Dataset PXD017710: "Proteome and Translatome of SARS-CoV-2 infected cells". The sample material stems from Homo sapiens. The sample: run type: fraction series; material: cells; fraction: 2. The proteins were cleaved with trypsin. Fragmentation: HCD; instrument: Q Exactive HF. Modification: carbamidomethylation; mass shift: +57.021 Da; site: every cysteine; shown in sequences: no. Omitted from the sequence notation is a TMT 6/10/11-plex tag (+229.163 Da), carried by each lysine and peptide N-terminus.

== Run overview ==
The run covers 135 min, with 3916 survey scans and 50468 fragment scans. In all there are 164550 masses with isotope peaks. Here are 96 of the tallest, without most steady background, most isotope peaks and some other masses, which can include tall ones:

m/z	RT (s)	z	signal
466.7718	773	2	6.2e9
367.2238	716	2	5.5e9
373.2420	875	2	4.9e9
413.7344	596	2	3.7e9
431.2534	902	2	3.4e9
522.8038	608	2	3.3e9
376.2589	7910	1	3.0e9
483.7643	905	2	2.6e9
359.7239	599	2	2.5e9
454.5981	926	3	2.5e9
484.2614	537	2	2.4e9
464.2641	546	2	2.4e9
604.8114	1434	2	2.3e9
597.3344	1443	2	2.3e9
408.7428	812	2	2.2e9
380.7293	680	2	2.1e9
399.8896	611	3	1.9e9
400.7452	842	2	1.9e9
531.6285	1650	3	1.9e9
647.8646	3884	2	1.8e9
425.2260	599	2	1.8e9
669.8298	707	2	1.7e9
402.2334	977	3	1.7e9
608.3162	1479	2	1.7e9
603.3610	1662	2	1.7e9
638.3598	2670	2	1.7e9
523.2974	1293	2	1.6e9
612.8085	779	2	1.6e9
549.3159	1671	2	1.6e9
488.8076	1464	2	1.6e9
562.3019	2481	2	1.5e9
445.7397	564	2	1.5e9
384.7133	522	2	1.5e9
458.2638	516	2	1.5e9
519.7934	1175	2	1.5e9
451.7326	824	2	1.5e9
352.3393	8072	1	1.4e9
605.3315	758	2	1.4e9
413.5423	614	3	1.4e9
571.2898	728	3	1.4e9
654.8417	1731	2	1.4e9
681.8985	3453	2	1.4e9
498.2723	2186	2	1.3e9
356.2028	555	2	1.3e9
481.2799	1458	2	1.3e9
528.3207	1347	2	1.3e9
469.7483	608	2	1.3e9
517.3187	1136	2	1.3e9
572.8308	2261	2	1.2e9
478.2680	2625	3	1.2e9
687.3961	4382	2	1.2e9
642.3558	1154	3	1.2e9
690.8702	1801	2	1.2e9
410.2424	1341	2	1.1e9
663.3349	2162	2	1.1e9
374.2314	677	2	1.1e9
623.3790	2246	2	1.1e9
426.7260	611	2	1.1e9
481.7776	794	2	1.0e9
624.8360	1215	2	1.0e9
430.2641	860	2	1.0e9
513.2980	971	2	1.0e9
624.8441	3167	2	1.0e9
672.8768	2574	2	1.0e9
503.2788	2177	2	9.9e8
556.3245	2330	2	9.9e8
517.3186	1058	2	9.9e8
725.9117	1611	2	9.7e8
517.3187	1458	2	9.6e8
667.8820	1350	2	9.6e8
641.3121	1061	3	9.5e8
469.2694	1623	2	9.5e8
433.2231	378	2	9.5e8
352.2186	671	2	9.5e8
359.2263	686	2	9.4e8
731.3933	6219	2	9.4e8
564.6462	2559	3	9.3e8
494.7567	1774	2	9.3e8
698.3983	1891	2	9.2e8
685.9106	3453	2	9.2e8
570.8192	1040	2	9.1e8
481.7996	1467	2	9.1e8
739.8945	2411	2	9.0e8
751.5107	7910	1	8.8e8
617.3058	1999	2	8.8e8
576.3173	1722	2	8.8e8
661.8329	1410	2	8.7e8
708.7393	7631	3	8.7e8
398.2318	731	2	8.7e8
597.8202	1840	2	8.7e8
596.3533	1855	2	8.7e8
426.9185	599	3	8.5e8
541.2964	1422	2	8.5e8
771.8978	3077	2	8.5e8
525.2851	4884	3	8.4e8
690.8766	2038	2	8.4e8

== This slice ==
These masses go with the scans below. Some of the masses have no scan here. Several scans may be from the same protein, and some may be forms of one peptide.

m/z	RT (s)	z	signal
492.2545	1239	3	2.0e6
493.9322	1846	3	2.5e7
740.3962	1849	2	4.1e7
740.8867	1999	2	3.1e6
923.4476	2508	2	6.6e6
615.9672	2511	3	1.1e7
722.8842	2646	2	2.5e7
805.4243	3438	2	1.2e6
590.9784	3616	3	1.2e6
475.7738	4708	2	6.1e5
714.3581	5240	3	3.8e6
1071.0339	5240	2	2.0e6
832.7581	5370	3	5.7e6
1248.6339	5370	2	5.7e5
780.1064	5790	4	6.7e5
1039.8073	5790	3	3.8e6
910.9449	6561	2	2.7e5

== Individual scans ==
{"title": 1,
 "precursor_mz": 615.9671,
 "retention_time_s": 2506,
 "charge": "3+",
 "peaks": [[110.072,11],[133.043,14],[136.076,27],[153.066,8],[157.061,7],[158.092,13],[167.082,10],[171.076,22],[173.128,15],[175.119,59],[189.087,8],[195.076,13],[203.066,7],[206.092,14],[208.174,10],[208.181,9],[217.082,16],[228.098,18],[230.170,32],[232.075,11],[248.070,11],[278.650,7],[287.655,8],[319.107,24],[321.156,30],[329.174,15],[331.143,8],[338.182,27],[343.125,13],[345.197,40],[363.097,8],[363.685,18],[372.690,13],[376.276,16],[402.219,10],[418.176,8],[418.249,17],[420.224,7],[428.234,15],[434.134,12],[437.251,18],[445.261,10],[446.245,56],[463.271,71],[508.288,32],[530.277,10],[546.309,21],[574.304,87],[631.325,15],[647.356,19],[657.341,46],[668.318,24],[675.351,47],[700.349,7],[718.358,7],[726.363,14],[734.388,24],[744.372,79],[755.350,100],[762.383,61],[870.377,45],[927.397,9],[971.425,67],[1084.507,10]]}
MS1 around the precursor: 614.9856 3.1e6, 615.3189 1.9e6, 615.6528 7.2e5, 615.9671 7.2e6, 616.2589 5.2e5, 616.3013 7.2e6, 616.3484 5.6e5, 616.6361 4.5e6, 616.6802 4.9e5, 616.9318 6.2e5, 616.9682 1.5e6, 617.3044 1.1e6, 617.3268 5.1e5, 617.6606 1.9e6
Proposed sequence: DTQTSITDSCAVYR
P(correct): 0.99
Other contenders: none
Source protein: Signal recognition particle receptor subunit beta (SRPRB, Q9Y5M8)
What each peak is: 175.119 is y1; 338.182 is y2; 437.251 is y3; 508.288 is y4; 668.318 is y5; 755.350 is y6; 870.377 is y7; 971.425 is y8; 1084.507 is y9; 345.197 is b1; 446.245 is b2; 574.304 is b3; 675.351 is b4; 762.383 is b5; 158.092 is y1-NH3; 321.156 is y2-NH3; 420.224 is y3-NH3; 428.234 is b2-H2O; 657.341 is b4-H2O; 744.372 is b5-H2O; 418.249 is a2; 546.309 is a3; 647.356 is a4; 734.388 is a5; 171.076 is internal-TS-H2O; 189.087 is internal-TS; 203.066 is internal-DS; 217.082 is internal-TD; 232.075 is internal-CA; 248.070 is internal-SC; 319.107 is internal-SCA; 331.143 is internal-CAV; 363.097 is internal-DSC; 418.176 is internal-SCAV; 434.134 is internal-DSCA; 133.043 is C(cam) immonium; 136.076 is Y immonium; 230.170 is cleaved tag

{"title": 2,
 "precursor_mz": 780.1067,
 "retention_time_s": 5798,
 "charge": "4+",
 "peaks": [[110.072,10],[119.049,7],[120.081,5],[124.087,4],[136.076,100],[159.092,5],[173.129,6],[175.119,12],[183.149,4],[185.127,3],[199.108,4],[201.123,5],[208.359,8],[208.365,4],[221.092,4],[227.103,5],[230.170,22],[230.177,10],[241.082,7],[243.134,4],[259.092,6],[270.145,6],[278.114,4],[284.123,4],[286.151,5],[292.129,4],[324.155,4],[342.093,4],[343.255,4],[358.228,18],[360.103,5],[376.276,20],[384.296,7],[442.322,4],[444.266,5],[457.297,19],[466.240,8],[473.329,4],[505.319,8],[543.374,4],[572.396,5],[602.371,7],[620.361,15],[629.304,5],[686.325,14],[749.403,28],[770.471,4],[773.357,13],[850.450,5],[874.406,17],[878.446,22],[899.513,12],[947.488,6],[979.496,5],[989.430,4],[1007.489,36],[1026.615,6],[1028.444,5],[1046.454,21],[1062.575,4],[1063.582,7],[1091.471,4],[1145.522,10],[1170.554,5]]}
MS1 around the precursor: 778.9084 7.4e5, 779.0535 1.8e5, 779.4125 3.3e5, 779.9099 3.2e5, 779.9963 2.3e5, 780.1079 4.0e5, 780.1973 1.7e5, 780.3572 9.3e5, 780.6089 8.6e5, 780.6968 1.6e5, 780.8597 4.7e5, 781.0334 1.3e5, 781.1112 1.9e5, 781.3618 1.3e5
Proposed sequence: QVYEEEYGSSLEDDVVGDTSGYYQR
P(correct): 0.99
Other contenders: none
Source protein: Annexin A5 (ANXA5, P08758)
What each peak is: 175.119 is y1; 466.240 is y3; 629.304 is y4; 686.325 is y5; 773.357 is y6; 874.406 is y7; 989.430 is y8; 1046.454 is y9; 1145.522 is y10; 358.228 is b1; 457.297 is b2; 620.361 is b3; 749.403 is b4; 878.446 is b5; 1007.489 is b6; 1170.554 is b7; 286.151 is y2-NH3; 1028.444 is y9-H2O; 850.450 is a5; 979.496 is a6; 173.129 is internal-SL-CO; 201.123 is internal-SL; 221.092 is internal-YG; 241.082 is internal-EE-H2O; 243.134 is internal-LE; 259.092 is internal-EE; 292.129 is internal-YQ; 342.093 is internal-EDD-H2O; 360.103 is internal-EDD; 136.076 is Y immonium; 230.170 is cleaved tag

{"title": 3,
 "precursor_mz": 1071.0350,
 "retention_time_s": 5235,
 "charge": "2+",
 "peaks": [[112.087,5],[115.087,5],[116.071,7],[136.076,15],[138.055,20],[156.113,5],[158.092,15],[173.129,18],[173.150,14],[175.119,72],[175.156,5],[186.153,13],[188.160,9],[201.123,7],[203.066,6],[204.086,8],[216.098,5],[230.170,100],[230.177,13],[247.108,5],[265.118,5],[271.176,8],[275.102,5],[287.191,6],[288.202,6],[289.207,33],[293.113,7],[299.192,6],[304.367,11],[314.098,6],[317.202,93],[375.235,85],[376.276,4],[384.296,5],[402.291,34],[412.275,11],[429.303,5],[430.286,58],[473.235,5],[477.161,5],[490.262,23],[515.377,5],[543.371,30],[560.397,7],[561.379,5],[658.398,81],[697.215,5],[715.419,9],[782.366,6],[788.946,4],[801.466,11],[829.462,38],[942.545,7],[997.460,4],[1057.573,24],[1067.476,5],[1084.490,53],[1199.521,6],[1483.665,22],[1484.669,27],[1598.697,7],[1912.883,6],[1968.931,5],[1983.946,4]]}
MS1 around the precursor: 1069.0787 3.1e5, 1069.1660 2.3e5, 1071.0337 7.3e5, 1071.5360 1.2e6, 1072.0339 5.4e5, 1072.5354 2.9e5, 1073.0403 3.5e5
Proposed sequence: SLLDGNIDSSQYEDSLR
P(correct): 0.99
Other contenders: none
Source protein: Paired amphipathic helix protein Sin3a (SIN3A, Q96ST3)
What each peak is: 175.119 is y1; 288.202 is y2; 375.235 is y3; 490.262 is y4; 782.366 is y6; 997.460 is y8; 1084.490 is y9; 1199.521 is y10; 1483.665 is y13; 1598.697 is y14; 317.202 is b1; 430.286 is b2; 543.371 is b3; 658.398 is b4; 715.419 is b5; 829.462 is b6; 942.545 is b7; 1057.573 is b8; 158.092 is y1-NH3; 271.176 is y2-NH3; 473.235 is y4-NH3; 412.275 is b2-H2O; 289.207 is a1; 402.291 is a2; 515.377 is a3; 801.466 is a6; 173.129 is internal-SL-CO; 201.123 is internal-SL; 203.066 is internal-DS; 216.098 is internal-SQ; 265.118 is internal-YE-CO; 275.102 is internal-YE-H2O; 293.113 is internal-YE; 112.087 is R-NH3 immonium; 136.076 is Y immonium; 230.170 is cleaved tag; 1484.669 is y13 M+1

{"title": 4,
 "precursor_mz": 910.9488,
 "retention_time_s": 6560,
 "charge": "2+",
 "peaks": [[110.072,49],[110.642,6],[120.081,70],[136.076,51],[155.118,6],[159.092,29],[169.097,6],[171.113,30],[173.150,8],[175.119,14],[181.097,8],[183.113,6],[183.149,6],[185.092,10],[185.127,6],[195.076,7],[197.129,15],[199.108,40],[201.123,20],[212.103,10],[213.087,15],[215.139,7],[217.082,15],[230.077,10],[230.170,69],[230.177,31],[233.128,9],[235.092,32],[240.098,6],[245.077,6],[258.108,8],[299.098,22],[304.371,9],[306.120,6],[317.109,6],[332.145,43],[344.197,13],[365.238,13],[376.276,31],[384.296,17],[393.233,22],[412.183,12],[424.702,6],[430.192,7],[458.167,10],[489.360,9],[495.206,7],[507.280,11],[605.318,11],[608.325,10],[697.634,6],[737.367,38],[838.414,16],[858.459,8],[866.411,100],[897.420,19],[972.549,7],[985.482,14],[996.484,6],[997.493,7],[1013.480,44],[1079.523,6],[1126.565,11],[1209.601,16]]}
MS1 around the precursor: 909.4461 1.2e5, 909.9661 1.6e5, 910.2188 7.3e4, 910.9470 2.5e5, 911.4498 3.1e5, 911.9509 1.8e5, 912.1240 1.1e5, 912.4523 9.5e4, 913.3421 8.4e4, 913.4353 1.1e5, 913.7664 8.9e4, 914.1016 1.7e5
Proposed sequence: YNTEEFITVYPTD
P(correct): 0.99
Other contenders: none
Source protein: Ubiquitin thioesterase otulin (OTULIN, Q96BN8)
What each peak is: 235.092 is y2; 332.145 is y3; 495.206 is y4; 393.233 is b1; 507.280 is b2; 608.325 is b3; 737.367 is b4; 866.411 is b5; 1013.480 is b6; 1126.565 is b7; 217.082 is y2-H2O; 1209.601 is b8-H2O; 365.238 is a1; 838.414 is a5; 985.482 is a6; 171.113 is internal-PT-CO; 181.097 is internal-PT-H2O; 183.113 is internal-TV-H2O; 197.129 is internal-IT-H2O; 199.108 is internal-PT; 201.123 is internal-TV; 215.139 is internal-IT; 120.081 is F immonium; 136.076 is Y immonium; 230.170 is cleaved tag

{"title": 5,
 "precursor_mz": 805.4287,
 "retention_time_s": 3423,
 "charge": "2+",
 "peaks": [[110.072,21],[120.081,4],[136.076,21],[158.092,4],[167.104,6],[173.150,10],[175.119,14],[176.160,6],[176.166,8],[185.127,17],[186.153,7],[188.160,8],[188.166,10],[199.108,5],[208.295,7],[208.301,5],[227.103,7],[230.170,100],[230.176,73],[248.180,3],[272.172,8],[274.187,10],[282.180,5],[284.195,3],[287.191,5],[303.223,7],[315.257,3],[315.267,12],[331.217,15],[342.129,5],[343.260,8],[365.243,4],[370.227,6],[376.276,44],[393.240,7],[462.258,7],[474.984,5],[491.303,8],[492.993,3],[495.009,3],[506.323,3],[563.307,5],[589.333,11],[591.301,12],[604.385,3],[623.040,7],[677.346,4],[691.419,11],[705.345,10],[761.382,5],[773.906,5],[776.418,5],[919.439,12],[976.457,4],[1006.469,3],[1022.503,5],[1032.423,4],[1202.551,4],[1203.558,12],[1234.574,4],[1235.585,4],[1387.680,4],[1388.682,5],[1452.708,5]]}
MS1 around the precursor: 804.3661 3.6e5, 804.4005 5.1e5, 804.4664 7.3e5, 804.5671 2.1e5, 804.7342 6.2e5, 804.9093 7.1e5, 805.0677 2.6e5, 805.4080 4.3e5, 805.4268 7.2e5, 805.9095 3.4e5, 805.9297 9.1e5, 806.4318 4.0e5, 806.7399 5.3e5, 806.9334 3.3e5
Proposed sequence: TMENVDSLDK
P(correct): 0.99
Other contenders: none
Source protein: Paired amphipathic helix protein Sin3a (SIN3A, Q96ST3)
What each peak is: 376.276 is y1; 491.303 is y2; 604.385 is y3; 691.419 is y4; 331.217 is b1; 462.258 is b2; 591.301 is b3; 705.345 is b4; 919.439 is b6; 1006.469 is b7; 1234.574 is b9; 303.223 is a1; 563.307 is a3; 677.346 is a4; 230.170 is cleaved tag; 1235.585 is b9 M+1

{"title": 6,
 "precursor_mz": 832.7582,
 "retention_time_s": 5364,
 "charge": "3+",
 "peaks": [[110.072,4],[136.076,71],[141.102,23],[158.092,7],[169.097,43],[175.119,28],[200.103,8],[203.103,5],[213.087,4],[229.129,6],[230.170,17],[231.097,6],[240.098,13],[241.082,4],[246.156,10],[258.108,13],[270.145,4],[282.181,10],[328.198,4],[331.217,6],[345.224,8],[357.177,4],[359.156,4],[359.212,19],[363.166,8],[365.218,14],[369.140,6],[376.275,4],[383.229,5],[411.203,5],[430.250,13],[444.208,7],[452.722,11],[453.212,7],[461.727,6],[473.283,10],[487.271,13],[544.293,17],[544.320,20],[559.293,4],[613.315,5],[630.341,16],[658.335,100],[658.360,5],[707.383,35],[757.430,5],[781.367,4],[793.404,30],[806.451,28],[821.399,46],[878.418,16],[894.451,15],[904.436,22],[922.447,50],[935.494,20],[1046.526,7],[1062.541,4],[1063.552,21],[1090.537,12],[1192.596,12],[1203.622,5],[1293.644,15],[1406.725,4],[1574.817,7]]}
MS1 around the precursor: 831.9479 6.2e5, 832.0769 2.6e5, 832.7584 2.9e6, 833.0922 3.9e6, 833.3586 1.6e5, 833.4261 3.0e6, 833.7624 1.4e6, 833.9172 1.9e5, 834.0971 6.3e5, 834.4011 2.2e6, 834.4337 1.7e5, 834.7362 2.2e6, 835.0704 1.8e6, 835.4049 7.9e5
Proposed sequence: EAGGNYTPALTEQEVYAQVAR
P(correct): 0.99
Other contenders: none
Source protein: Paired amphipathic helix protein Sin3a (SIN3A, Q96ST3)
What each peak is: 175.119 is y1; 246.156 is y2; 345.224 is y3; 473.283 is y4; 544.320 is y5; 707.383 is y6; 806.451 is y7; 935.494 is y8; 1063.552 is y9; 1192.596 is y10; 1293.644 is y11; 1406.725 is y12; 1574.817 is y14; 359.212 is b1; 430.250 is b2; 487.271 is b3; 544.293 is b4; 658.335 is b5; 821.399 is b6; 922.447 is b7; 1090.537 is b9; 1203.622 is b10; 158.092 is y1-NH3; 229.129 is y2-NH3; 328.198 is y3-NH3; 1046.526 is y9-NH3; 904.436 is b7-H2O; 331.217 is a1; 630.341 is a5; 793.404 is a6; 894.451 is a7; 1062.541 is a9; 141.102 is internal-PA-CO; 169.097 is internal-PA; 200.103 is internal-AQ; 203.103 is internal-TE-CO; 213.087 is internal-TE-H2O; 231.097 is internal-TE; 240.098 is internal-EQ-H2O; 258.108 is internal-EQ; 270.145 is internal-TPA; 282.181 is internal-PAL; 357.177 is internal-QEV; 359.156 is internal-TEQ; 363.166 is internal-YAQ; 383.229 is internal-TPAL; 136.076 is Y immonium; 230.170 is cleaved tag

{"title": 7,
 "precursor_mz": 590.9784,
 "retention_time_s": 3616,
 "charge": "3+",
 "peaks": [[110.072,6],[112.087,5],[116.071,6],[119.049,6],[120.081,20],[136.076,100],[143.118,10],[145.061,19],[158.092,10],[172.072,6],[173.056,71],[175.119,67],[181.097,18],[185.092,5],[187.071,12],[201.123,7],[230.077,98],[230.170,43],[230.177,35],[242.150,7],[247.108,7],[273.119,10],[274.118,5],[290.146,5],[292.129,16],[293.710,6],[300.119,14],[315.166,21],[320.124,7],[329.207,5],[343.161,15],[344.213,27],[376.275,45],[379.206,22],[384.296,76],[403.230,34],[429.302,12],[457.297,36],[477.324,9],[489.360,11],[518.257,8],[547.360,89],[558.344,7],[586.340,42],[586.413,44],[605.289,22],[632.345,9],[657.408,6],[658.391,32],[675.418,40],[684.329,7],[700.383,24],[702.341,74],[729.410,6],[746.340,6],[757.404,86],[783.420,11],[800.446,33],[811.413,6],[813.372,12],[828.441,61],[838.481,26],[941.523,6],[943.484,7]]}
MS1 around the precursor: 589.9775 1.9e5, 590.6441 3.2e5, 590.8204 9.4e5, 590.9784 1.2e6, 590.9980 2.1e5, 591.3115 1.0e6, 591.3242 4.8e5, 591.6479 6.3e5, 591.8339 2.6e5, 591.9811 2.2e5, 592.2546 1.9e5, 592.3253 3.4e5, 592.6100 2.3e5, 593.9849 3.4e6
Proposed sequence: NLENGALQPSDLDR
P(correct): 0.99
Other contenders: none
Source protein: Serine/threonine-protein kinase 24 (STK24, Q9Y6E0)
What each peak is: 175.119 is y1; 290.146 is y2; 403.230 is y3; 518.257 is y4; 605.289 is y5; 702.341 is y6; 943.484 is y8; 344.213 is b1; 457.297 is b2; 586.340 is b3; 700.383 is b4; 757.404 is b5; 828.441 is b6; 941.523 is b7; 158.092 is y1-NH3; 273.119 is y2-NH3; 684.329 is y6-H2O; 343.161 is y6-NH3^2+; 813.372 is y7-NH3; 811.413 is b6-NH3; 429.302 is a2; 558.344 is a3; 729.410 is a5; 800.446 is a6; 242.150 is internal-GAL; 300.119 is internal-PSD; 112.087 is R-NH3 immonium; 230.170 is cleaved tag

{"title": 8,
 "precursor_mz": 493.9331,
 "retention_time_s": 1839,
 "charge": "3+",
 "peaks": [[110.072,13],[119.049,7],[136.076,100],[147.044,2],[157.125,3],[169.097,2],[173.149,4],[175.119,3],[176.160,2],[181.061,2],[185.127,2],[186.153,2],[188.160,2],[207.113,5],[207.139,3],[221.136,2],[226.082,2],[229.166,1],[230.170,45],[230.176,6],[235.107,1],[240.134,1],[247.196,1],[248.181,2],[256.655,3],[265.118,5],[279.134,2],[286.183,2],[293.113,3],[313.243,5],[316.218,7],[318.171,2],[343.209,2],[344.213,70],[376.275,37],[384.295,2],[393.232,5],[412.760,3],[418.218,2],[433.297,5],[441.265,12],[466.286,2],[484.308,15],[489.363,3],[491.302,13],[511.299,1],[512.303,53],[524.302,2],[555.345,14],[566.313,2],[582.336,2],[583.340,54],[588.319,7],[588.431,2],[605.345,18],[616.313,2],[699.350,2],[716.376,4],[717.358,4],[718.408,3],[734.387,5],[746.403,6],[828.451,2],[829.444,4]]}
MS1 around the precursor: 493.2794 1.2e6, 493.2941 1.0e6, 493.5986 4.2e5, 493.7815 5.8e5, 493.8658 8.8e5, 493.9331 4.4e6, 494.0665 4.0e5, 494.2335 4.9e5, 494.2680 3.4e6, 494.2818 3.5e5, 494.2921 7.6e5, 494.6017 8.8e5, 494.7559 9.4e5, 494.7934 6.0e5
Proposed sequence: NPAAYENDK
P(correct): 0.99
Other contenders: none
Source protein: Cytochrome b-c1 complex subunit 8 (UQCRQ, O14949)
What each peak is: 376.275 is y1; 491.302 is y2; 605.345 is y3; 734.387 is y4; 344.213 is b1; 441.265 is b2; 512.303 is b3; 583.340 is b4; 746.403 is b5; 588.319 is y3-NH3; 716.376 is y4-H2O; 717.358 is y4-NH3; 566.313 is b4-NH3; 316.218 is a1; 484.308 is a3; 555.345 is a4; 718.408 is a5; 169.097 is internal-PA; 207.113 is internal-AY-CO; 235.107 is internal-AY; 240.134 is internal-PAA; 265.118 is internal-YE-CO; 293.113 is internal-YE; 136.076 is Y immonium; 230.170 is cleaved tag

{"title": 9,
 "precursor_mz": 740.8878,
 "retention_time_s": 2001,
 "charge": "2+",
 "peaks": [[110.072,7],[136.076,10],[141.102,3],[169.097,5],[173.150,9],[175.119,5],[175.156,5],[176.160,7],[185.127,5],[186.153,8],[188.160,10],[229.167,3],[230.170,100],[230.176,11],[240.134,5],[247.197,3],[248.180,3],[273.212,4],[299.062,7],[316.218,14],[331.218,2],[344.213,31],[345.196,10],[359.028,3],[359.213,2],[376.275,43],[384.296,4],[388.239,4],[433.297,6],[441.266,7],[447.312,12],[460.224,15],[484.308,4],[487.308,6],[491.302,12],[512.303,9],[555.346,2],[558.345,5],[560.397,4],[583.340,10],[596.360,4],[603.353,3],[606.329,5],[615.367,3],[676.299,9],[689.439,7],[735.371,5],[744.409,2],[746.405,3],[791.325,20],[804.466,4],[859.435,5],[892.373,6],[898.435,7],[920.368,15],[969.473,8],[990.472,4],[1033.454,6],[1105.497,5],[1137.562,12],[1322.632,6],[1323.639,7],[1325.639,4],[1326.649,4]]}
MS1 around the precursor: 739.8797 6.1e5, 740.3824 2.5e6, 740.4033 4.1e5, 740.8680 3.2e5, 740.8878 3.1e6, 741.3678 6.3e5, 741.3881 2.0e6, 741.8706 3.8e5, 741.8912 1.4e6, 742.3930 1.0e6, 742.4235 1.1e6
Relative to scan 8, this peptide measures about 0.98 Da heavier. The peaks in common include that scan's b1, b2, b3, b4, b5, y1 and y2. Shifted by that mass: scan 8's y3 to 606.329, y4 to 735.371.
Proposed sequence: NPAAYEN(deam)DK
P(correct): 0.99
Other contenders: none
Source protein: Cytochrome b-c1 complex subunit 8 (UQCRQ, O14949)
What each peak is: 376.275 is y1; 491.302 is y2; 606.329 is y3; 735.371 is y4; 898.435 is y5; 969.473 is y6; 1137.562 is y8; 344.213 is b1; 441.266 is b2; 512.303 is b3; 583.340 is b4; 746.405 is b5; 990.472 is b7; 1105.497 is b8; 316.218 is a1; 484.308 is a3; 555.346 is a4; 240.134 is internal-PAA; 136.076 is Y immonium; 230.170 is cleaved tag

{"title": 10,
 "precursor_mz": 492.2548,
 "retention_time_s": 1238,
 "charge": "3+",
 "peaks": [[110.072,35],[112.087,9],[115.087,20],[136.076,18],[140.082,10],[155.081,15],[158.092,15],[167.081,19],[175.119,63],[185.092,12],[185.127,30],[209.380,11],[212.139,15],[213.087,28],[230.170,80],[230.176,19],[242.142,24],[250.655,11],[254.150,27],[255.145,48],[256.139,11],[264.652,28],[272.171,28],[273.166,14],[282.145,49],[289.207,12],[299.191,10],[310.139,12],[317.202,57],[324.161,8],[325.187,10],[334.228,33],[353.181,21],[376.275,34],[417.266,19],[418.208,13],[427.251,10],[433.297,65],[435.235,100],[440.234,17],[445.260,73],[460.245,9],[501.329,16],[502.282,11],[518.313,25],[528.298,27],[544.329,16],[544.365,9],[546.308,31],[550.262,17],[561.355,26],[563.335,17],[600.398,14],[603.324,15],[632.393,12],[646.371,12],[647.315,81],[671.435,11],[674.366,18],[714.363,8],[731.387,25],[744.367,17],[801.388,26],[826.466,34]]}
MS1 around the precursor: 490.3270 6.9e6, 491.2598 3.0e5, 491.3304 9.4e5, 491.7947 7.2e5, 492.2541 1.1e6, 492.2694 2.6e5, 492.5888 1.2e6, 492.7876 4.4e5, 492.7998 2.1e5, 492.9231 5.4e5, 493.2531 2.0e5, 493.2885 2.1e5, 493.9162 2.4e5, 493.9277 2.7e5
Proposed sequence: SQTQGPPDYPR
P(correct): 0.99
Other contenders: none
Source protein: Large ribosomal subunit protein mL49 (MRPL49, Q13405)
What each peak is: 175.119 is y1; 272.171 is y2; 435.235 is y3; 550.262 is y4; 647.315 is y5; 324.161 is y5^2+; 744.367 is y6; 801.388 is y7; 317.202 is b1; 445.260 is b2; 546.308 is b3; 674.366 is b4; 731.387 is b5; 158.092 is y1-NH3; 255.145 is y2-NH3; 418.208 is y3-NH3; 427.251 is b2-H2O; 528.298 is b3-H2O; 714.363 is b5-NH3; 289.207 is a1; 417.266 is a2; 518.313 is a3; 646.371 is a4; 155.081 is internal-GP; 185.092 is internal-PD-CO; 213.087 is internal-PD; 310.139 is internal-PPD; 112.087 is R-NH3 immonium; 136.076 is Y immonium; 230.170 is cleaved tag

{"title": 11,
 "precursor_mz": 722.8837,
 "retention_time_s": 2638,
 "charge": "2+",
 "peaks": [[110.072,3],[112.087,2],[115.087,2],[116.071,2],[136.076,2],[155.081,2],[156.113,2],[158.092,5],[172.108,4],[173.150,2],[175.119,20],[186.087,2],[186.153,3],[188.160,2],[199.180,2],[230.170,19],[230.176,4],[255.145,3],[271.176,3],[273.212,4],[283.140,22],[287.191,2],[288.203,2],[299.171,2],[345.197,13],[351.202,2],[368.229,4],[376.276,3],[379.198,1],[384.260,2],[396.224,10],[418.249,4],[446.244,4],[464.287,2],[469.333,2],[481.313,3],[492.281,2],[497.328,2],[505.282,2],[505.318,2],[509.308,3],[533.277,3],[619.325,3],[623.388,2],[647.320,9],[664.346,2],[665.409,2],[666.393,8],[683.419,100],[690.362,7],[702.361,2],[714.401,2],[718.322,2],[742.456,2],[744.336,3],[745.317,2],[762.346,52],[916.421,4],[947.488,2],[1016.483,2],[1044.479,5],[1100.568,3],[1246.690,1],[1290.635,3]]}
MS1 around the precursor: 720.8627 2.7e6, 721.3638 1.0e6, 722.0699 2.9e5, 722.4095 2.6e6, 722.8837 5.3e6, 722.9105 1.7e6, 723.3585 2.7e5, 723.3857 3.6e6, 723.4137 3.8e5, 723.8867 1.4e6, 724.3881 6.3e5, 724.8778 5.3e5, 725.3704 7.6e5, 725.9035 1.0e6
Proposed sequence: DTSNDPGQLLR
P(correct): 0.99
Other contenders: none
Source protein: Ubiquitin thioesterase otulin (OTULIN, Q96BN8)
What each peak is: 175.119 is y1; 288.203 is y2; 683.419 is y6; 1100.568 is y10; 345.197 is b1; 446.244 is b2; 533.277 is b3; 647.320 is b4; 762.346 is b5; 916.421 is b7; 1044.479 is b8; 158.092 is y1-NH3; 271.176 is y2-NH3; 384.260 is y3-NH3; 666.393 is y6-NH3; 744.336 is b5-H2O; 745.317 is b5-NH3; 418.249 is a2; 505.282 is a3; 619.325 is a4; 1016.483 is a8; 155.081 is internal-PG; 186.087 is internal-GQ; 283.140 is internal-PGQ; 299.171 is internal-GQL; 396.224 is internal-PGQL; 509.308 is internal-PGQLL; 112.087 is R-NH3 immonium; 230.170 is cleaved tag

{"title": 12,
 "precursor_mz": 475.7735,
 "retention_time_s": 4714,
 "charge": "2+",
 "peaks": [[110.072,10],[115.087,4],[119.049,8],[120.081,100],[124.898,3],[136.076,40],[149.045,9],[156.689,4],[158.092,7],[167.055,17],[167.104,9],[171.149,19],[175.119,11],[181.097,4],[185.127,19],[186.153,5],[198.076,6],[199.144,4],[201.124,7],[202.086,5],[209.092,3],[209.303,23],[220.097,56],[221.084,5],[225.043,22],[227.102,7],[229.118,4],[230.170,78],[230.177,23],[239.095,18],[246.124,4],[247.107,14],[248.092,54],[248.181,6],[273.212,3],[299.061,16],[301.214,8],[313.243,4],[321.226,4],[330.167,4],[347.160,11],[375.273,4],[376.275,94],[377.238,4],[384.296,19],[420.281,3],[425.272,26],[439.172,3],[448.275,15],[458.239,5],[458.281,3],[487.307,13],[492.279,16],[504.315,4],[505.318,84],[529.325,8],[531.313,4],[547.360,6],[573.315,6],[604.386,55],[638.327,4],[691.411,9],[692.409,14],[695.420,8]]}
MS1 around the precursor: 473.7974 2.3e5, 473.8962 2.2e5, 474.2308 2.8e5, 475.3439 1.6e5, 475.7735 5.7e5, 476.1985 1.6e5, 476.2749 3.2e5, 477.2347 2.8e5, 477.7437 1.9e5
Proposed sequence: unidentified

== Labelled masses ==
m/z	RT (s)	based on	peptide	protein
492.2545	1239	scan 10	SQTQGPPDYPR	MRPL49
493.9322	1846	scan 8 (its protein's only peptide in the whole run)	NPAAYENDK	UQCRQ (rests on one peptide)
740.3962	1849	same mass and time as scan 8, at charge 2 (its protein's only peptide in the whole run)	NPAAYENDK	UQCRQ (rests on one peptide)
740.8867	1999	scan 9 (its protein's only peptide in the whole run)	NPAAYEN(deam)DK	UQCRQ (rests on one peptide)
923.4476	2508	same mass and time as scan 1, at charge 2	DTQTSITDSCAVYR	SRPRB
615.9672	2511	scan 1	DTQTSITDSCAVYR	SRPRB
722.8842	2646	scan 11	DTSNDPGQLLR	OTULIN
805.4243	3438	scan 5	TMENVDSLDK	SIN3A
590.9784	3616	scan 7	NLENGALQPSDLDR	STK24
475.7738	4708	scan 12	unknown	-
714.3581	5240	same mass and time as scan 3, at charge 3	SLLDGNIDSSQYEDSLR	SIN3A
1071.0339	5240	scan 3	SLLDGNIDSSQYEDSLR	SIN3A
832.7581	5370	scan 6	EAGGNYTPALTEQEVYAQVAR	SIN3A
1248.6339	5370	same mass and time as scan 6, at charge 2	EAGGNYTPALTEQEVYAQVAR	SIN3A
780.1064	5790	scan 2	QVYEEEYGSSLEDDVVGDTSGYYQR	ANXA5
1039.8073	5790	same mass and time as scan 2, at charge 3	QVYEEEYGSSLEDDVVGDTSGYYQR	ANXA5
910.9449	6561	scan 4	YNTEEFITVYPTD	OTULIN

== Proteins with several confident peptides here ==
- Scans 3, 5 and 6: 3 peptides of Paired amphipathic helix protein Sin3a (SIN3A, Q96ST3). These scans cover residues 344-364, 968-984 and 1155-1164 of its 1273 residues.
- Scans 4 and 11: 2 peptides of Ubiquitin thioesterase otulin (OTULIN, Q96BN8). These scans cover residues 264-274 and 310-322 of its 352 residues.